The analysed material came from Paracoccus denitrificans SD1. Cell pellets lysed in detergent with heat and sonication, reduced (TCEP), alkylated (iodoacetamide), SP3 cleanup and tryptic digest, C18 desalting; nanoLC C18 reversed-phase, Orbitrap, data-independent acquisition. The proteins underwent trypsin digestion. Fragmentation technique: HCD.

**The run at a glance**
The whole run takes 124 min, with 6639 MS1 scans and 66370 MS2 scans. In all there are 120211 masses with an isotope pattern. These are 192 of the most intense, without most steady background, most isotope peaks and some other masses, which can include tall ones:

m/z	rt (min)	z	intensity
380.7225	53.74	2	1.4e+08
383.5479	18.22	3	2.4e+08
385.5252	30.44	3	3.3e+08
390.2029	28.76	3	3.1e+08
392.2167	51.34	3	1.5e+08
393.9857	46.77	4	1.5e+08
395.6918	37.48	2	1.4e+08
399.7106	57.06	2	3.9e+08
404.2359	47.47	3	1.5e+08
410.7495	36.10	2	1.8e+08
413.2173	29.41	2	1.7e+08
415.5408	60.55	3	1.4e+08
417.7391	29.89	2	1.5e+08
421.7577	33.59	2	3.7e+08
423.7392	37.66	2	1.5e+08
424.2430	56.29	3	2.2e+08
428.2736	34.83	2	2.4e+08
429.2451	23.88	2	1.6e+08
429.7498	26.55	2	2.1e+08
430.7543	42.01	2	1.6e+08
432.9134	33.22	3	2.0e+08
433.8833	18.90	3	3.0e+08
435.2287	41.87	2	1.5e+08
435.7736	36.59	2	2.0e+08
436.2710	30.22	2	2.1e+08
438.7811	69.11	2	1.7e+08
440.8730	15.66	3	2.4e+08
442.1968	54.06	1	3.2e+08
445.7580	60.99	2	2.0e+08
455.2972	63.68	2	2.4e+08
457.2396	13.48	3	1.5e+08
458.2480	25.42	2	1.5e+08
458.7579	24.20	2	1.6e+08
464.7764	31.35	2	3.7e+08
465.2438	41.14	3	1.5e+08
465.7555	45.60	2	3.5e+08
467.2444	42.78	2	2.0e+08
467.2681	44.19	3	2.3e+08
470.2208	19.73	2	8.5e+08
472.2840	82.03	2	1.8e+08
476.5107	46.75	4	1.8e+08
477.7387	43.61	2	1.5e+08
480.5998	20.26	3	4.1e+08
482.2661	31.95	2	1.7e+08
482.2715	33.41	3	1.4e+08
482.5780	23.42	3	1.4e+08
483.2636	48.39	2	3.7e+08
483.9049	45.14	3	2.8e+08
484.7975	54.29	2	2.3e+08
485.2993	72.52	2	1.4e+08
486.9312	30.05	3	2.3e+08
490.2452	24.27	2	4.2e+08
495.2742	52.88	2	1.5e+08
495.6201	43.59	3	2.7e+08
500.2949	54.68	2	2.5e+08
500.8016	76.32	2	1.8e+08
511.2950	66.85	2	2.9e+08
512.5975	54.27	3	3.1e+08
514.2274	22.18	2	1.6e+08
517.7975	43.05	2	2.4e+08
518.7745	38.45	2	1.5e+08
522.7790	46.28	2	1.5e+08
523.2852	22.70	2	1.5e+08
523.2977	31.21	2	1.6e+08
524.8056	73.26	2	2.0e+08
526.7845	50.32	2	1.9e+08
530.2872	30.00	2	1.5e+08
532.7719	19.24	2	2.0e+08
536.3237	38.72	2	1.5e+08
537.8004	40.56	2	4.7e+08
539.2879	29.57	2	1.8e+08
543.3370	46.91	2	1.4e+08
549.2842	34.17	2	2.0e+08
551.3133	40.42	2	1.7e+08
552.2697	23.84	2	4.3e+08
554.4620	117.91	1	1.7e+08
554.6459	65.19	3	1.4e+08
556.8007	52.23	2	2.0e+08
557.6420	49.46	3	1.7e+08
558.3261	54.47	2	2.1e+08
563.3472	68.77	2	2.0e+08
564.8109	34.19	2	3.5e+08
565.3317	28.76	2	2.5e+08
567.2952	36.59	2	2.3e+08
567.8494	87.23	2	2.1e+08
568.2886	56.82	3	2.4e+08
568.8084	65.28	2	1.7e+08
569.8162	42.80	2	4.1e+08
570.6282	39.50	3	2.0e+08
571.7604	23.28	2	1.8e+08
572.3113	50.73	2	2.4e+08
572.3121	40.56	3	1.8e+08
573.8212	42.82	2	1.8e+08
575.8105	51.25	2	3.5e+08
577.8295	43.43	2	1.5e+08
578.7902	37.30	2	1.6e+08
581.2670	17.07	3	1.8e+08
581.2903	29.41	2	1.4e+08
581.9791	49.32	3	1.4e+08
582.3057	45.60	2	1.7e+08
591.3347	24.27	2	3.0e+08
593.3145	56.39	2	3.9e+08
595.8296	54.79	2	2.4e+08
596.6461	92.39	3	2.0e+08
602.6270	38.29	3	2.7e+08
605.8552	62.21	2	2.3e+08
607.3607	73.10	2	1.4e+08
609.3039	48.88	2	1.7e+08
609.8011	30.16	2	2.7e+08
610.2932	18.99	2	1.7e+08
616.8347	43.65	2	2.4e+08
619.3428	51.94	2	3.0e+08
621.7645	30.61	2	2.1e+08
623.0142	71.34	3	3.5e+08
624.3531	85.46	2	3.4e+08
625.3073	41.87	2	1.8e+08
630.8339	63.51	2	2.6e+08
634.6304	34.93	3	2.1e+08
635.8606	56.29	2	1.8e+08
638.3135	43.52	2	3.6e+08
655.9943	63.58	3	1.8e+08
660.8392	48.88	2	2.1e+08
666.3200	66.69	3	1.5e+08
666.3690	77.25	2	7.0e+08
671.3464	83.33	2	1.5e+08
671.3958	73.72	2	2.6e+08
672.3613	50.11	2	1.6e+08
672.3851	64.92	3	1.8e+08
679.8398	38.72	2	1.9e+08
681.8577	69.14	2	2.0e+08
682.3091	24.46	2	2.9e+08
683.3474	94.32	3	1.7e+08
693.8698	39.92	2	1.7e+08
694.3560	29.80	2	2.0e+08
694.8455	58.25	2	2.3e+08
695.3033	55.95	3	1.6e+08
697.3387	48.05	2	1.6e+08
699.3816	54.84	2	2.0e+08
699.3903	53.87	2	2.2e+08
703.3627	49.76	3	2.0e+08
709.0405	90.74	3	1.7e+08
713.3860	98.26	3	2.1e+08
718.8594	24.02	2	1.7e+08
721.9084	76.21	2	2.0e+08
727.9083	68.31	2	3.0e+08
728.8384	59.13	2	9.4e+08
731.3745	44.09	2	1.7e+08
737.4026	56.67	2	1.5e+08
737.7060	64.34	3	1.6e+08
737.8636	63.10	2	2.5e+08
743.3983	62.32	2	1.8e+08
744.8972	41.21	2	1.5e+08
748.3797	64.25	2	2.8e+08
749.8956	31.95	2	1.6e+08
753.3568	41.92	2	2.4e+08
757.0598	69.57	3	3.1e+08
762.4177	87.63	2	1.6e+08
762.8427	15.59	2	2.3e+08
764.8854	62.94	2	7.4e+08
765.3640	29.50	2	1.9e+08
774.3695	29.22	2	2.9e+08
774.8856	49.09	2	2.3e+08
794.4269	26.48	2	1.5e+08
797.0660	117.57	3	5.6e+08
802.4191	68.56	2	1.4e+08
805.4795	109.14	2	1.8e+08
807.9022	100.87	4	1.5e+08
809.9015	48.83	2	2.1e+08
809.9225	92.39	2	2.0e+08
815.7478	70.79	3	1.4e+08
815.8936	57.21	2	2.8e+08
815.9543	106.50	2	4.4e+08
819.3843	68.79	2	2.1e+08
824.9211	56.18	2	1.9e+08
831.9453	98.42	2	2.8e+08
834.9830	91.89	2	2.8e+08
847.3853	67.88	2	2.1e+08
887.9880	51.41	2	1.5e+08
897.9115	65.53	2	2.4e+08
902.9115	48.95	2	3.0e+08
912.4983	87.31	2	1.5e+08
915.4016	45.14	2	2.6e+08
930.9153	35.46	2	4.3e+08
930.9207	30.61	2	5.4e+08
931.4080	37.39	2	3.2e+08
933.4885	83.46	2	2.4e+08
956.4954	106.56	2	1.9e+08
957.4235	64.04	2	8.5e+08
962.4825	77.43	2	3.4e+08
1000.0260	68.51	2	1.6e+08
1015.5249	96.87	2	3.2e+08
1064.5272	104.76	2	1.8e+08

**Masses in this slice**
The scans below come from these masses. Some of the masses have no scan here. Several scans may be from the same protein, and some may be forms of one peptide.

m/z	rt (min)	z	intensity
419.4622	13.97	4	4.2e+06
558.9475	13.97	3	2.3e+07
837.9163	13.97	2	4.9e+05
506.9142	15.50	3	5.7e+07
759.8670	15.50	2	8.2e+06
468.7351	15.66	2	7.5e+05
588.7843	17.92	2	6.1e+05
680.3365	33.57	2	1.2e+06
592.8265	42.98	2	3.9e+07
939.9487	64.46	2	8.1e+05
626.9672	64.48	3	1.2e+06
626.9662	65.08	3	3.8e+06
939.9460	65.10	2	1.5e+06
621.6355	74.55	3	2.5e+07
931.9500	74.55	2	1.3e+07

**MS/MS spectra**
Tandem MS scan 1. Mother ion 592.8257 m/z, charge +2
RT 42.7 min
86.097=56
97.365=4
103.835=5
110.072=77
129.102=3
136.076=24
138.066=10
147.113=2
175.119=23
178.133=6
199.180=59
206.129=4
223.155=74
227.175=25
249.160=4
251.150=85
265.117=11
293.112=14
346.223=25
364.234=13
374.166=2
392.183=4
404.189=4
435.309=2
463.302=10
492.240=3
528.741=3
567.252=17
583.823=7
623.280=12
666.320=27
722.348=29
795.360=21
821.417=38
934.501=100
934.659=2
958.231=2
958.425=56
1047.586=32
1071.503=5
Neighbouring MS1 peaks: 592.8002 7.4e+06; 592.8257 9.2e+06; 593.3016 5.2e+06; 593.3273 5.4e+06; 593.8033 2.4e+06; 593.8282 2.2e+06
Possible identities:
1. HLLVVMTSER [very strong, 99%]
Peak identities:
  86.097 immonium L/I
  110.072 immonium H
  175.119 y_1+
  223.155 a_2+
  251.150 b_2+
  346.223 b_3-H2O+
  364.234 b_3+
  374.166 y_3-NH3+
  435.309 a_4+
  463.302 b_4+
  492.240 y_4+
  583.823 p-H2O++
  623.280 y_5+
  722.348 y_6+
  821.417 y_7+
  934.501 y_8+
  1047.586 y_9+
Probably mixed in: LIYEVYNDR, 2+, precursor 592.80. Ions: b_2+ 227.175, y_3+ 404.189, y_4+ 567.252, y_5+ 666.320, y_6+ 795.360, y_7+ 958.425, y_8+ 1071.503

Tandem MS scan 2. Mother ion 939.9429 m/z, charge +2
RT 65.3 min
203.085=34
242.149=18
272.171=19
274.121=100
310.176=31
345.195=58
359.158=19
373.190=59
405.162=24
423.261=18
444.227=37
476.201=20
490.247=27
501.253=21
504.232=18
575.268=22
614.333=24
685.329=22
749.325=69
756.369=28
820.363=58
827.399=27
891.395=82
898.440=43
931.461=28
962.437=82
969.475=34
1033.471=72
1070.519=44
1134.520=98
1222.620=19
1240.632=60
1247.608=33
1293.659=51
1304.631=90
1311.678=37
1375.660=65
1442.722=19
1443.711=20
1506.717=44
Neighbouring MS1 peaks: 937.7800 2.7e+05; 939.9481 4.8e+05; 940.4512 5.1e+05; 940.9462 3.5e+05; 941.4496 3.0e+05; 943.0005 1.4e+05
Possible identities:
1. MAAVMAGLTAAAAGSDM(+15.99)APR [very strong, 99%]
Peak identities:
  203.085 b_2+
  242.149 int AAV
  272.171 y_2+
  274.121 b_3+
  345.195 a_4+
  373.190 b_4+
  490.247 y_4+
  504.232 b_5+
  575.268 b_6+
  685.329 y_7-CH4SO+
  749.325 y_7+
  756.369 y_8-CH4SO+
  820.363 y_8+
  827.399 y_9-CH4SO+
  891.395 y_9+
  898.440 y_10-CH4SO+
  962.437 y_10+
  969.475 y_11-CH4SO+
  1033.471 y_11+
  1070.519 y_12-CH4SO+
  1134.520 y_12+
  1240.632 y_14-CH4SO+
  1247.608 y_13+
  1304.631 y_14+
  1375.660 y_15+
  1506.717 y_16+

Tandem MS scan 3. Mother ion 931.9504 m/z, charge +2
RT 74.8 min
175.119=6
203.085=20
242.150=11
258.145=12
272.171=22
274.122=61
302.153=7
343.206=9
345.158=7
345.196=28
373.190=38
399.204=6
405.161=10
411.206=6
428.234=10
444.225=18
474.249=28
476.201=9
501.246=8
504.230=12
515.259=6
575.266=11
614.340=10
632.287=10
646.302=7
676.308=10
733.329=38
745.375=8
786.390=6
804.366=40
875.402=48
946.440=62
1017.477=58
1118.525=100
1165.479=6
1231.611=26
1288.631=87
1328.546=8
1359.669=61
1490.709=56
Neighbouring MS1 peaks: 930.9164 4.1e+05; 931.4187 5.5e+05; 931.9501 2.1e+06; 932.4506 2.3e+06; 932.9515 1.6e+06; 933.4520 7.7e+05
Compared with scan 2, this peptide measures about 15.99 Da lighter. Shared peaks include that scan's b_2+, b_3+, b_4+, b_5+, b_6+ and y_2+. Moved by the same mass: scan 2's y_7+ to 733.329, y_8+ to 804.366, y_9+ to 875.402, y_10+ to 946.440, y_11+ to 1017.477.
Possible identities:
1. MAAVMAGLTAAAAGSDMAPR [very strong, 99%]
Peak identities:
  175.119 y_1+
  203.085 b_2+
  242.150 int AAV
  272.171 y_2+
  274.122 b_3+
  302.153 int AVM
  343.206 y_3+
  345.196 a_4+
  373.190 b_4+
  474.249 y_4+
  504.230 b_5+
  575.266 b_6+
  632.287 b_7+
  676.308 y_6+
  733.329 y_7+
  745.375 b_8+
  786.390 y_17-H2O++
  804.366 y_8+
  875.402 y_9+
  946.440 y_10+
  1017.477 y_11+
  1118.525 y_12+
  1231.611 y_13+
  1288.631 y_14+
  1359.669 y_15+
  1490.709 y_16+

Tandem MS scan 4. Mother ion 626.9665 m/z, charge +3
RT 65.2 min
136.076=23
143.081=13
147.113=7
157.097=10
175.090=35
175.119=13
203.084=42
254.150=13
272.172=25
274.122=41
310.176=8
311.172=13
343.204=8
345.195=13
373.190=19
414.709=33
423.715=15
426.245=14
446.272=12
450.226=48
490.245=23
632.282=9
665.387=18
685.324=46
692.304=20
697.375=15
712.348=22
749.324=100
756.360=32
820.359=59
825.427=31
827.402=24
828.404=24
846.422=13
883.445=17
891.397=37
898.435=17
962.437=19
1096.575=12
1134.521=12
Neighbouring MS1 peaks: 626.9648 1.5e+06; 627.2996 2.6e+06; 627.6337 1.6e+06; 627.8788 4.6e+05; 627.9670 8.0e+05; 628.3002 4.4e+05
Same neutral mass as scan 2, at another charge and at about the same time. Shared peaks include scan 2's b_4+, y_2+, y_4+, y_7+, y_8+, y_9+, y_10+ and y_12+.
Possible identities:
1. MAAVMAGLTAAAAGSDM(+15.99)APR [very strong, 99%]
Peak identities:
  143.081 int AA
  175.090 a_2+
  175.119 y_1+
  203.084 b_2+
  272.172 y_2+
  274.122 b_3+
  343.204 y_3+
  345.195 a_4+
  373.190 b_4+
  426.245 y_4-CH4SO+
  490.245 y_4+
  632.282 b_7+
  685.324 y_7-CH4SO+
  692.304 y_6+
  749.324 y_7+
  756.360 y_8-CH4SO+
  820.359 y_8+
  827.402 y_9-CH4SO+
  828.404 b_9-H2O+
  846.422 b_9+
  891.397 y_9+
  898.435 y_10-CH4SO+
  962.437 y_10+
  1134.521 y_12+

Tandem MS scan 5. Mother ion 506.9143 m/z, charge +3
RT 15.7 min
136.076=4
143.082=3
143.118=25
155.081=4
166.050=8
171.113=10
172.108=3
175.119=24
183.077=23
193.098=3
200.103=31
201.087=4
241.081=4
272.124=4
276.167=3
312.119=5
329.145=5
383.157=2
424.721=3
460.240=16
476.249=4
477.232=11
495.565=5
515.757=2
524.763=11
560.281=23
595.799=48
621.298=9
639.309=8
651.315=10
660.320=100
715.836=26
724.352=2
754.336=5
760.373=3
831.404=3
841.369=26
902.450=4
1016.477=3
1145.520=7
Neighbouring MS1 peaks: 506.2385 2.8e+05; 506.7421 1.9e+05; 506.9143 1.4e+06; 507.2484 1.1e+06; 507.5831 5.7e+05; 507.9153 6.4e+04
Possible identities:
1. AQEAAEAARPYADR [very strong, 99%]
Peak identities:
  136.076 immonium Y
  143.082 int AA
  172.108 a_2+
  175.119 y_1+
  183.077 b_2-NH3+
  200.103 b_2+
  201.087 int EA
  272.124 int EAA
  312.119 b_3-NH3+
  329.145 b_3+
  383.157 b_4-NH3+
  424.721 y_7++
  460.240 y_8++
  515.757 y_9-H2O++
  524.763 y_9++
  560.281 y_10++
  595.799 y_11++
  621.298 y_5+
  651.315 y_12-H2O++
  660.320 y_12++
  715.836 y_13-NH3++
  724.352 y_13++
  760.373 y_6-NH3+
  831.404 y_7-NH3+
  902.450 y_8-NH3+

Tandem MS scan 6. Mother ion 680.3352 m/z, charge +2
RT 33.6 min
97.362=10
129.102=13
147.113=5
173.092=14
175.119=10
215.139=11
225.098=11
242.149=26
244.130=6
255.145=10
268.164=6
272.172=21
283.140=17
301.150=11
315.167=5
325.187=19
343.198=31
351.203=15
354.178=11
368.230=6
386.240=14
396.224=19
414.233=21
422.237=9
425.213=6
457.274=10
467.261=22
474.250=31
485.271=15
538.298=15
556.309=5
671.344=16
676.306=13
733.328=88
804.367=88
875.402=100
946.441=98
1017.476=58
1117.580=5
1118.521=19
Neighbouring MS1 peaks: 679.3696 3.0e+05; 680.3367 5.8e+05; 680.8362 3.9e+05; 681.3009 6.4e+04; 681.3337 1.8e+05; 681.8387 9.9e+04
Against scan 3, this peptide measures about 503.23 Da lighter. Shared peaks include scan 3's y_2+, y_4+, y_6+, y_7+, y_8+, y_9+, y_10+ and y_12+. Shifted by that mass: that scan's b_8+ to 242.149 (b_3+ here).
Possible identities:
1. AGLTAAAAGSDMAPR [very strong, 99%]
Peak identities:
  173.092 int TA
  175.119 y_1+
  215.139 int LT
  242.149 b_3+
  244.130 int TAA
  255.145 y_2-NH3+
  272.172 y_2+
  315.167 int TAAA
  325.187 b_4-H2O+
  343.198 b_4+
  386.240 a_5+
  396.224 b_5-H2O+
  414.233 b_5+
  457.274 a_6+
  467.261 b_6-H2O+
  474.250 y_4+
  485.271 b_6+
  538.298 b_7-H2O+
  556.309 b_7+
  676.306 y_6+
  733.328 y_7+
  804.367 y_8+
  875.402 y_9+
  946.441 y_10+
  1017.476 b_12+
  1118.521 y_12+

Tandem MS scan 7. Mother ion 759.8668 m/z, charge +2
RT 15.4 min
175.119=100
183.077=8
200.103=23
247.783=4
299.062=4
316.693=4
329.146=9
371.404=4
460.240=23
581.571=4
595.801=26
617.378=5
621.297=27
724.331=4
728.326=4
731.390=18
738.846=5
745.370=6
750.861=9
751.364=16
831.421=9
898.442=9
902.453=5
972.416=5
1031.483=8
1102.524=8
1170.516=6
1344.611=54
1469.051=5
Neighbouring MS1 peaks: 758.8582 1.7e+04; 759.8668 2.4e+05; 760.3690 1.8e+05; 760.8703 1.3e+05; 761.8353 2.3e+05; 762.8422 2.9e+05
The same neutral mass as scan 5, in a different charge state and at about the same time. Recurring here: that scan's b_2+, b_3+, y_1+, y_5+, y_8++ and y_11++.
Possible identities:
1. AQEAAEAARPYADR [strong, 90%]
Peak identities:
  175.119 y_1+
  183.077 b_2-NH3+
  200.103 b_2+
  329.146 b_3+
  460.240 y_8++
  595.801 y_11++
  621.297 y_5+
  724.331 b_8-H2O+
  750.861 p-H2O++
  751.364 p-NH3++
  831.421 y_7-NH3+
  898.442 b_9+
  902.453 y_8-NH3+
  1031.483 y_9-NH3+
  1102.524 y_10-NH3+
  1344.611 b_13+

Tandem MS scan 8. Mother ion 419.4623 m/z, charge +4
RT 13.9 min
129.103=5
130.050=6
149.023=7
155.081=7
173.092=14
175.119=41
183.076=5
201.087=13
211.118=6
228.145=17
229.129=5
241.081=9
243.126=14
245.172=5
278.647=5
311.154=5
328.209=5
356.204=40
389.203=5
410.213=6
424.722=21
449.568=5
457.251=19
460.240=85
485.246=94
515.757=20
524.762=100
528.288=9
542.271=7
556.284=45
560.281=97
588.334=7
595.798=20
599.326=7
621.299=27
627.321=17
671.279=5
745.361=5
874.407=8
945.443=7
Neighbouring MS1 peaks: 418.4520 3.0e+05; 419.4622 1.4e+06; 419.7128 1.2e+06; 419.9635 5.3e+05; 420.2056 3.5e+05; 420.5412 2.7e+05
Compared with scan 5, this peptide measures about 156.10 Da heavier. Shared peaks include that scan's y_1+, y_5+, y_7++, y_8++, y_9++, y_10++ and y_11++. Moved by the same mass: that scan's b_2+ to 356.204 (b_3+ here), b_3+ to 485.246 (b_4+ here).
Possible identities:
1. RAQEAAEAARPYADR [very strong, 99%]
Peak identities:
  173.092 int EA-CO
  175.119 y_1+
  183.076 int EA-H2O
  201.087 int EA
  211.118 b_2-NH3+
  228.145 b_2+
  243.126 b_4++
  278.647 b_5++
  311.154 y_5++
  328.209 a_3+
  356.204 b_3+
  389.203 y_6++
  424.722 y_7++
  457.251 a_4+
  460.240 y_8++
  485.246 b_4+
  515.757 y_9-H2O++
  524.762 y_9++
  528.288 a_5+
  556.284 b_5+
  560.281 y_10++
  595.798 y_11++
  599.326 a_6+
  621.299 y_5+
  627.321 b_6+

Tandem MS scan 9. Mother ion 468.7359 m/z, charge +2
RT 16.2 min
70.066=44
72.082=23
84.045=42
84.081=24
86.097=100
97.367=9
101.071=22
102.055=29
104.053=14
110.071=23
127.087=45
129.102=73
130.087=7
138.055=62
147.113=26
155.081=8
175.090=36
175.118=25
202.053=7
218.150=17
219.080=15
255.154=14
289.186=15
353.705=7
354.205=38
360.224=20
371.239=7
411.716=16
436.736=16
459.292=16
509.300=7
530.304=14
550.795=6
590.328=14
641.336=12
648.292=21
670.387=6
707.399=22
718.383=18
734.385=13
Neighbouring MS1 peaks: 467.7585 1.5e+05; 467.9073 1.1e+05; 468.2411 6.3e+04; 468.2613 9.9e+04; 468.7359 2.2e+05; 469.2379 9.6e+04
Possible identities:
1. AM(+15.99)QMVAAAK [very strong, 99%]
Peak identities:
  72.082 immonium V
  84.045 immonium Q-NH3
  84.081 immonium K-NH3
  101.071 immonium Q
  104.053 immonium M
  129.102 y_1-H2O+
  130.087 y_1-NH3+
  147.113 y_1+
  155.081 b_2-CH4SO+
  218.150 y_2+
  219.080 b_2+
  289.186 y_3+
  360.224 y_4+
  436.736 p-CH4SO++
  459.292 y_5+
  590.328 y_6+
  648.292 b_6+
  718.383 y_7+

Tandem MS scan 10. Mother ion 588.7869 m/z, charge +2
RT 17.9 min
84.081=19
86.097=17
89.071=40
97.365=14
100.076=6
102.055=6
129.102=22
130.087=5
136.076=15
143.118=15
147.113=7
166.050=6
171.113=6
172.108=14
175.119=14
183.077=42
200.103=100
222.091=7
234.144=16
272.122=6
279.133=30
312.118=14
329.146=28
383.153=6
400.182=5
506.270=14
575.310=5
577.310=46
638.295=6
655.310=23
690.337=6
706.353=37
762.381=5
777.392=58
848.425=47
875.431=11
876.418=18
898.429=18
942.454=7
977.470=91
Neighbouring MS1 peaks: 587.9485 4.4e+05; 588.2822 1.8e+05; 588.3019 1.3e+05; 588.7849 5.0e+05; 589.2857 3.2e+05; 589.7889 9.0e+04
Compared with scan 7, this peptide measures about 342.16 Da lighter. Shared peaks include that scan's b_2+, b_3+ and b_9+. Shifted by that mass: scan 7's y_5+ to 279.133 (y_2+ here).
Possible identities:
1. AQEAAEAARPY [very strong, 99%]
Peak identities:
  102.055 immonium E
  136.076 immonium Y
  172.108 a_2+
  183.077 b_2-NH3+
  200.103 b_2+
  272.122 int EAA
  279.133 y_2+
  312.118 b_3-NH3+
  329.146 b_3+
  383.153 b_4-NH3+
  400.182 b_4+
  506.270 y_4+
  577.310 y_5+
  706.353 y_6+
  777.392 y_7+
  848.425 y_8+
  898.429 b_9+
  977.470 y_9+

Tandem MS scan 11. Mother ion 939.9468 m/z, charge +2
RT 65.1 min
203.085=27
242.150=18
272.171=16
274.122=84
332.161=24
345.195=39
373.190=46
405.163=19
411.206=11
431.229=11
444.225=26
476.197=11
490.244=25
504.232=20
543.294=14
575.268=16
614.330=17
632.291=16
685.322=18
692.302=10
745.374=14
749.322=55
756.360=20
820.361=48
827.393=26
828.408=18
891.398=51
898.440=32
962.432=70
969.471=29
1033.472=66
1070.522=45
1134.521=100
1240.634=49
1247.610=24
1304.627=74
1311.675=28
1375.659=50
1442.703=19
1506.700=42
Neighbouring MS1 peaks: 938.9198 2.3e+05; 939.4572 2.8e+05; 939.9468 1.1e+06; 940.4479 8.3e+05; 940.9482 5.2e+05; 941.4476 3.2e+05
Same neutral mass as scan 4, at another charge and at about the same time. Recurring here: that scan's y_2+, y_4+, y_6+, y_7+, y_8+, y_9+, y_10+ and y_12+.
Possible identities:
1. MAAVMAGLTAAAAGSDM(+15.99)APR [very strong, 99%]
Peak identities:
  203.085 b_2+
  242.150 int AAV
  272.171 y_2+
  274.122 b_3+
  345.195 a_4+
  373.190 b_4+
  490.244 y_4+
  504.232 b_5+
  575.268 b_6+
  632.291 b_7+
  685.322 y_7-CH4SO+
  692.302 y_6+
  745.374 b_8+
  749.322 y_7+
  756.360 y_8-CH4SO+
  820.361 y_8+
  828.408 b_9-H2O+
  891.398 y_9+
  898.440 y_10-CH4SO+
  962.432 y_10+
  969.471 y_11-CH4SO+
  1033.472 y_11+
  1070.522 y_12-CH4SO+
  1134.521 y_12+
  1240.634 y_14-CH4SO+
  1247.610 y_13+
  1304.627 y_14+
  1375.659 y_15+
  1442.703 y_16-CH4SO+
  1506.700 y_16+

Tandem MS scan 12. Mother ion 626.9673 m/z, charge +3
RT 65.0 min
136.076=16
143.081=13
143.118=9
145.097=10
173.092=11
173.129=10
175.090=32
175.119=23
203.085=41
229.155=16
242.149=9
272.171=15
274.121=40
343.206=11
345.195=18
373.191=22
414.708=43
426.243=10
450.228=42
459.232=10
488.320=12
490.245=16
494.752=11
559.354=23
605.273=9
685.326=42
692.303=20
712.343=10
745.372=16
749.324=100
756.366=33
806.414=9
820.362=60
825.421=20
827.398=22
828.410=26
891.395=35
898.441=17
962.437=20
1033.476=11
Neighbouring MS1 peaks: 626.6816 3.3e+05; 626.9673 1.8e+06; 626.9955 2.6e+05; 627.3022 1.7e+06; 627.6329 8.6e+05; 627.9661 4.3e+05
Same neutral mass as scan 11, at another charge and at about the same time. Recurring here: scan 11's y_2+, y_4+, y_6+, y_7+, y_8+, y_9+, y_10+ and y_11+.
Possible identities:
1. MAAVMAGLTAAAAGSDM(+15.99)APR [very strong, 99%]
Peak identities:
  143.081 int AA
  145.097 int TA-CO
  173.092 int TA
  175.090 a_2+
  175.119 y_1+
  203.085 b_2+
  242.149 int AAV
  272.171 y_2+
  274.121 b_3+
  343.206 y_3+
  345.195 a_4+
  373.191 b_4+
  426.243 y_4-CH4SO+
  490.245 y_4+
  605.273 y_5+
  685.326 y_7-CH4SO+
  692.303 y_6+
  745.372 b_8+
  749.324 y_7+
  756.366 y_8-CH4SO+
  820.362 y_8+
  827.398 y_9-CH4SO+
  828.410 b_9-H2O+
  891.395 y_9+
  898.441 y_10-CH4SO+
  962.437 y_10+
  1033.476 y_11+

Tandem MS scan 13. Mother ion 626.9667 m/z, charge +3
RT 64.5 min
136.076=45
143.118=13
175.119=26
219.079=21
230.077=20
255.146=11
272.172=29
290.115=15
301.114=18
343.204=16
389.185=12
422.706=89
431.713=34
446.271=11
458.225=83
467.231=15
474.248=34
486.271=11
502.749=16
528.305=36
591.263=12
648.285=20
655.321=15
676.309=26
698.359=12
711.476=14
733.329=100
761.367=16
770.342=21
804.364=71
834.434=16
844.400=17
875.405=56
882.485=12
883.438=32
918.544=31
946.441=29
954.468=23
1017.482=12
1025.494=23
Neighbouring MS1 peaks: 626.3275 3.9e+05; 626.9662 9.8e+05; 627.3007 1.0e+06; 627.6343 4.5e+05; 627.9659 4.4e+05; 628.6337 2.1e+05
Against scan 3, this peptide measures about 15.99 Da heavier. Shared peaks include scan 3's y_2+, y_4+, y_6+, y_7+, y_8+, y_9+, y_10+ and y_11+. Shifted by that mass: that scan's b_2+ to 219.079, b_3+ to 290.115, b_4+ to 389.185, b_6+ to 591.263, b_7+ to 648.285.
Possible identities:
1. M(+15.99)AAVMAGLTAAAAGSDMAPR [very strong, 99%]
Peak identities:
  175.119 y_1+
  219.079 b_2+
  255.146 y_2-NH3+
  272.172 y_2+
  290.115 b_3+
  389.185 b_4+
  474.248 y_4+
  591.263 b_6+
  648.285 b_7+
  676.309 y_6+
  733.329 y_7+
  761.367 b_8+
  804.364 y_8+
  844.400 b_9-H2O+
  875.405 y_9+
  946.441 y_10+
  1017.482 y_11+

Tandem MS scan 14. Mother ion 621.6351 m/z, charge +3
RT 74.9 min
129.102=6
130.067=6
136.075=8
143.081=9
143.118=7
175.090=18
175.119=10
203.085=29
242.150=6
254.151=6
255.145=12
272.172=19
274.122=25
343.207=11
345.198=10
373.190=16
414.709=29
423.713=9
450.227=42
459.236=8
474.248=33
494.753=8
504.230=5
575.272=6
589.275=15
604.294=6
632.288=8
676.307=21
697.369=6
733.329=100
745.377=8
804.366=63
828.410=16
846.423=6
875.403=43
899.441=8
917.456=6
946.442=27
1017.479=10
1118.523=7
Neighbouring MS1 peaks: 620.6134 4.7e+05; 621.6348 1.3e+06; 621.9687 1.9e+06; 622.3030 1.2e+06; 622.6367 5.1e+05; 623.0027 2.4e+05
The same neutral mass as scan 3, in a different charge state and at about the same time. Recurring here: scan 3's y_4+, y_6+, y_7+, y_8+, y_9+, y_10+, y_11+ and y_12+.
Possible identities:
1. MAAVMAGLTAAAAGSDMAPR [very strong, 99%]
Peak identities:
  143.081 int AA
  175.090 a_2+
  175.119 y_1+
  203.085 b_2+
  242.150 int AAV
  255.145 y_2-NH3+
  272.172 y_2+
  274.122 b_3+
  343.207 y_3+
  345.198 a_4+
  373.190 b_4+
  474.248 y_4+
  504.230 b_5+
  575.272 b_6+
  589.275 y_5+
  604.294 a_7+
  632.288 b_7+
  676.307 y_6+
  733.329 y_7+
  745.377 b_8+
  804.366 y_8+
  828.410 b_9-H2O+
  846.423 b_9+
  875.403 y_9+
  899.441 b_10-H2O+
  917.456 b_10+
  946.442 y_10+
  1017.479 y_11+
  1118.523 y_12+

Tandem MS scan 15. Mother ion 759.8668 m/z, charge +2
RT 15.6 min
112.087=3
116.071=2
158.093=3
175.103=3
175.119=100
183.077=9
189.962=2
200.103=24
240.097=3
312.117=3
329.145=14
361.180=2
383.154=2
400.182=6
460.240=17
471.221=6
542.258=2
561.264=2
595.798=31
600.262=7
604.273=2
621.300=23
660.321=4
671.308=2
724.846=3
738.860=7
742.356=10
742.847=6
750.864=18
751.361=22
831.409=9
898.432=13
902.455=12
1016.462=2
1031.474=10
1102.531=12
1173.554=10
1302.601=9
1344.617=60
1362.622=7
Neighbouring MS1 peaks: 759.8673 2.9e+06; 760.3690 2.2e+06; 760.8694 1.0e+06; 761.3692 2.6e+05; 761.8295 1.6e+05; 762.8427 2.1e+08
Same precursor as scan 7 and at about the same time. Recurring here: that scan's b_2+, b_3+, b_9+, b_13+, y_1+, y_5+, y_8++ and y_11++.
Possible identities:
1. AQEAAEAARPYADR [very strong, 99%]
Peak identities:
  112.087 immonium R-NH3
  158.093 y_1-NH3+
  175.119 y_1+
  183.077 b_2-NH3+
  200.103 b_2+
  312.117 b_3-NH3+
  329.145 b_3+
  361.180 y_3+
  383.154 b_4-NH3+
  400.182 b_4+
  460.240 y_8++
  471.221 b_5+
  595.798 y_11++
  600.262 b_6+
  604.273 y_5-NH3+
  621.300 y_5+
  660.321 y_12++
  750.864 p-H2O++
  751.361 p-NH3++
  831.409 y_7-NH3+
  898.432 b_9+
  902.455 y_8-NH3+
  1102.531 y_10-NH3+
  1173.554 y_11-NH3+
  1302.601 y_12-NH3+
  1344.617 b_13+

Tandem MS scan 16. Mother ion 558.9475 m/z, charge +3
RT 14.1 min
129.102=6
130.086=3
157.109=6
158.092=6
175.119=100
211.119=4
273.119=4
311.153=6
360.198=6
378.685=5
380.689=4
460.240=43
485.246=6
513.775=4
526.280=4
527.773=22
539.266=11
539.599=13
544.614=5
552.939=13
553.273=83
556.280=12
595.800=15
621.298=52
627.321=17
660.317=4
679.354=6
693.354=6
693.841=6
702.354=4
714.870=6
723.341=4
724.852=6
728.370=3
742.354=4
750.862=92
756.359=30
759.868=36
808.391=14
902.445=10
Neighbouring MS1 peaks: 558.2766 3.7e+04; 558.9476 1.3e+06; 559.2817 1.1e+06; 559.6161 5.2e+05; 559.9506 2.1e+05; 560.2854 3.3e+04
Same neutral mass as scan 8, at another charge and at about the same time. The peaks in common include scan 8's b_4+, b_5+, b_6+, y_1+, y_5+, y_5++, y_8++ and y_11++.
Possible identities:
1. RAQEAAEAARPYADR [very strong, 99%]
Peak identities:
  157.109 y_1-H2O+
  158.092 y_1-NH3+
  175.119 y_1+
  211.119 b_2-NH3+
  273.119 y_2-NH3+
  311.153 y_5++
  378.685 b_7++
  380.689 y_6-NH3++
  460.240 y_8++
  485.246 b_4+
  527.773 b_10++
  552.939 p-H2O+++
  553.273 p-NH3+++
  556.280 b_5+
  595.800 y_11++
  621.298 y_5+
  627.321 b_6+
  660.317 y_12++
  693.354 b_13++
  728.370 a_7+
  742.354 b_14-NH3++
  750.862 b_14++
  756.359 b_7+
  759.868 y_14++
  902.445 y_8-NH3+

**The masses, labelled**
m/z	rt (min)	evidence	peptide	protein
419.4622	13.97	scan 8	RAQEAAEAARPYADR	atpG
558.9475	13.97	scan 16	RAQEAAEAARPYADR	atpG
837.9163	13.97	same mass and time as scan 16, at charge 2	RAQEAAEAARPYADR	atpG
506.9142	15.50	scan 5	AQEAAEAARPYADR	atpG
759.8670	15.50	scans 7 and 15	AQEAAEAARPYADR	atpG
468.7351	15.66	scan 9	AM(+15.99)QMVAAAK	atpG
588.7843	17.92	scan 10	AQEAAEAARPY	atpG
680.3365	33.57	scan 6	AGLTAAAAGSDMAPR	atpG
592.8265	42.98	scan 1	HLLVVMTSER	atpG
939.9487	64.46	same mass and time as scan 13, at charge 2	M(+15.99)AAVMAGLTAAAAGSDMAPR	atpG
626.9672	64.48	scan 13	M(+15.99)AAVMAGLTAAAAGSDMAPR	atpG
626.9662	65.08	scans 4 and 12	MAAVMAGLTAAAAGSDM(+15.99)APR	atpG
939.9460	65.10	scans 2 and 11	MAAVMAGLTAAAAGSDM(+15.99)APR	atpG
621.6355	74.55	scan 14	MAAVMAGLTAAAAGSDMAPR	atpG
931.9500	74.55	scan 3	MAAVMAGLTAAAAGSDMAPR	atpG

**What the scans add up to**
- Scans 1, 2, 3, 4, 5, 6, 7, 8, 9, 10, 11, 12, 13, 14, 15 and 16: 7 peptides of ATP synthase gamma chain (atpG, A1B8N9). These scans cover residues 23-31, 34-68 and 79-88 of its 290 residues.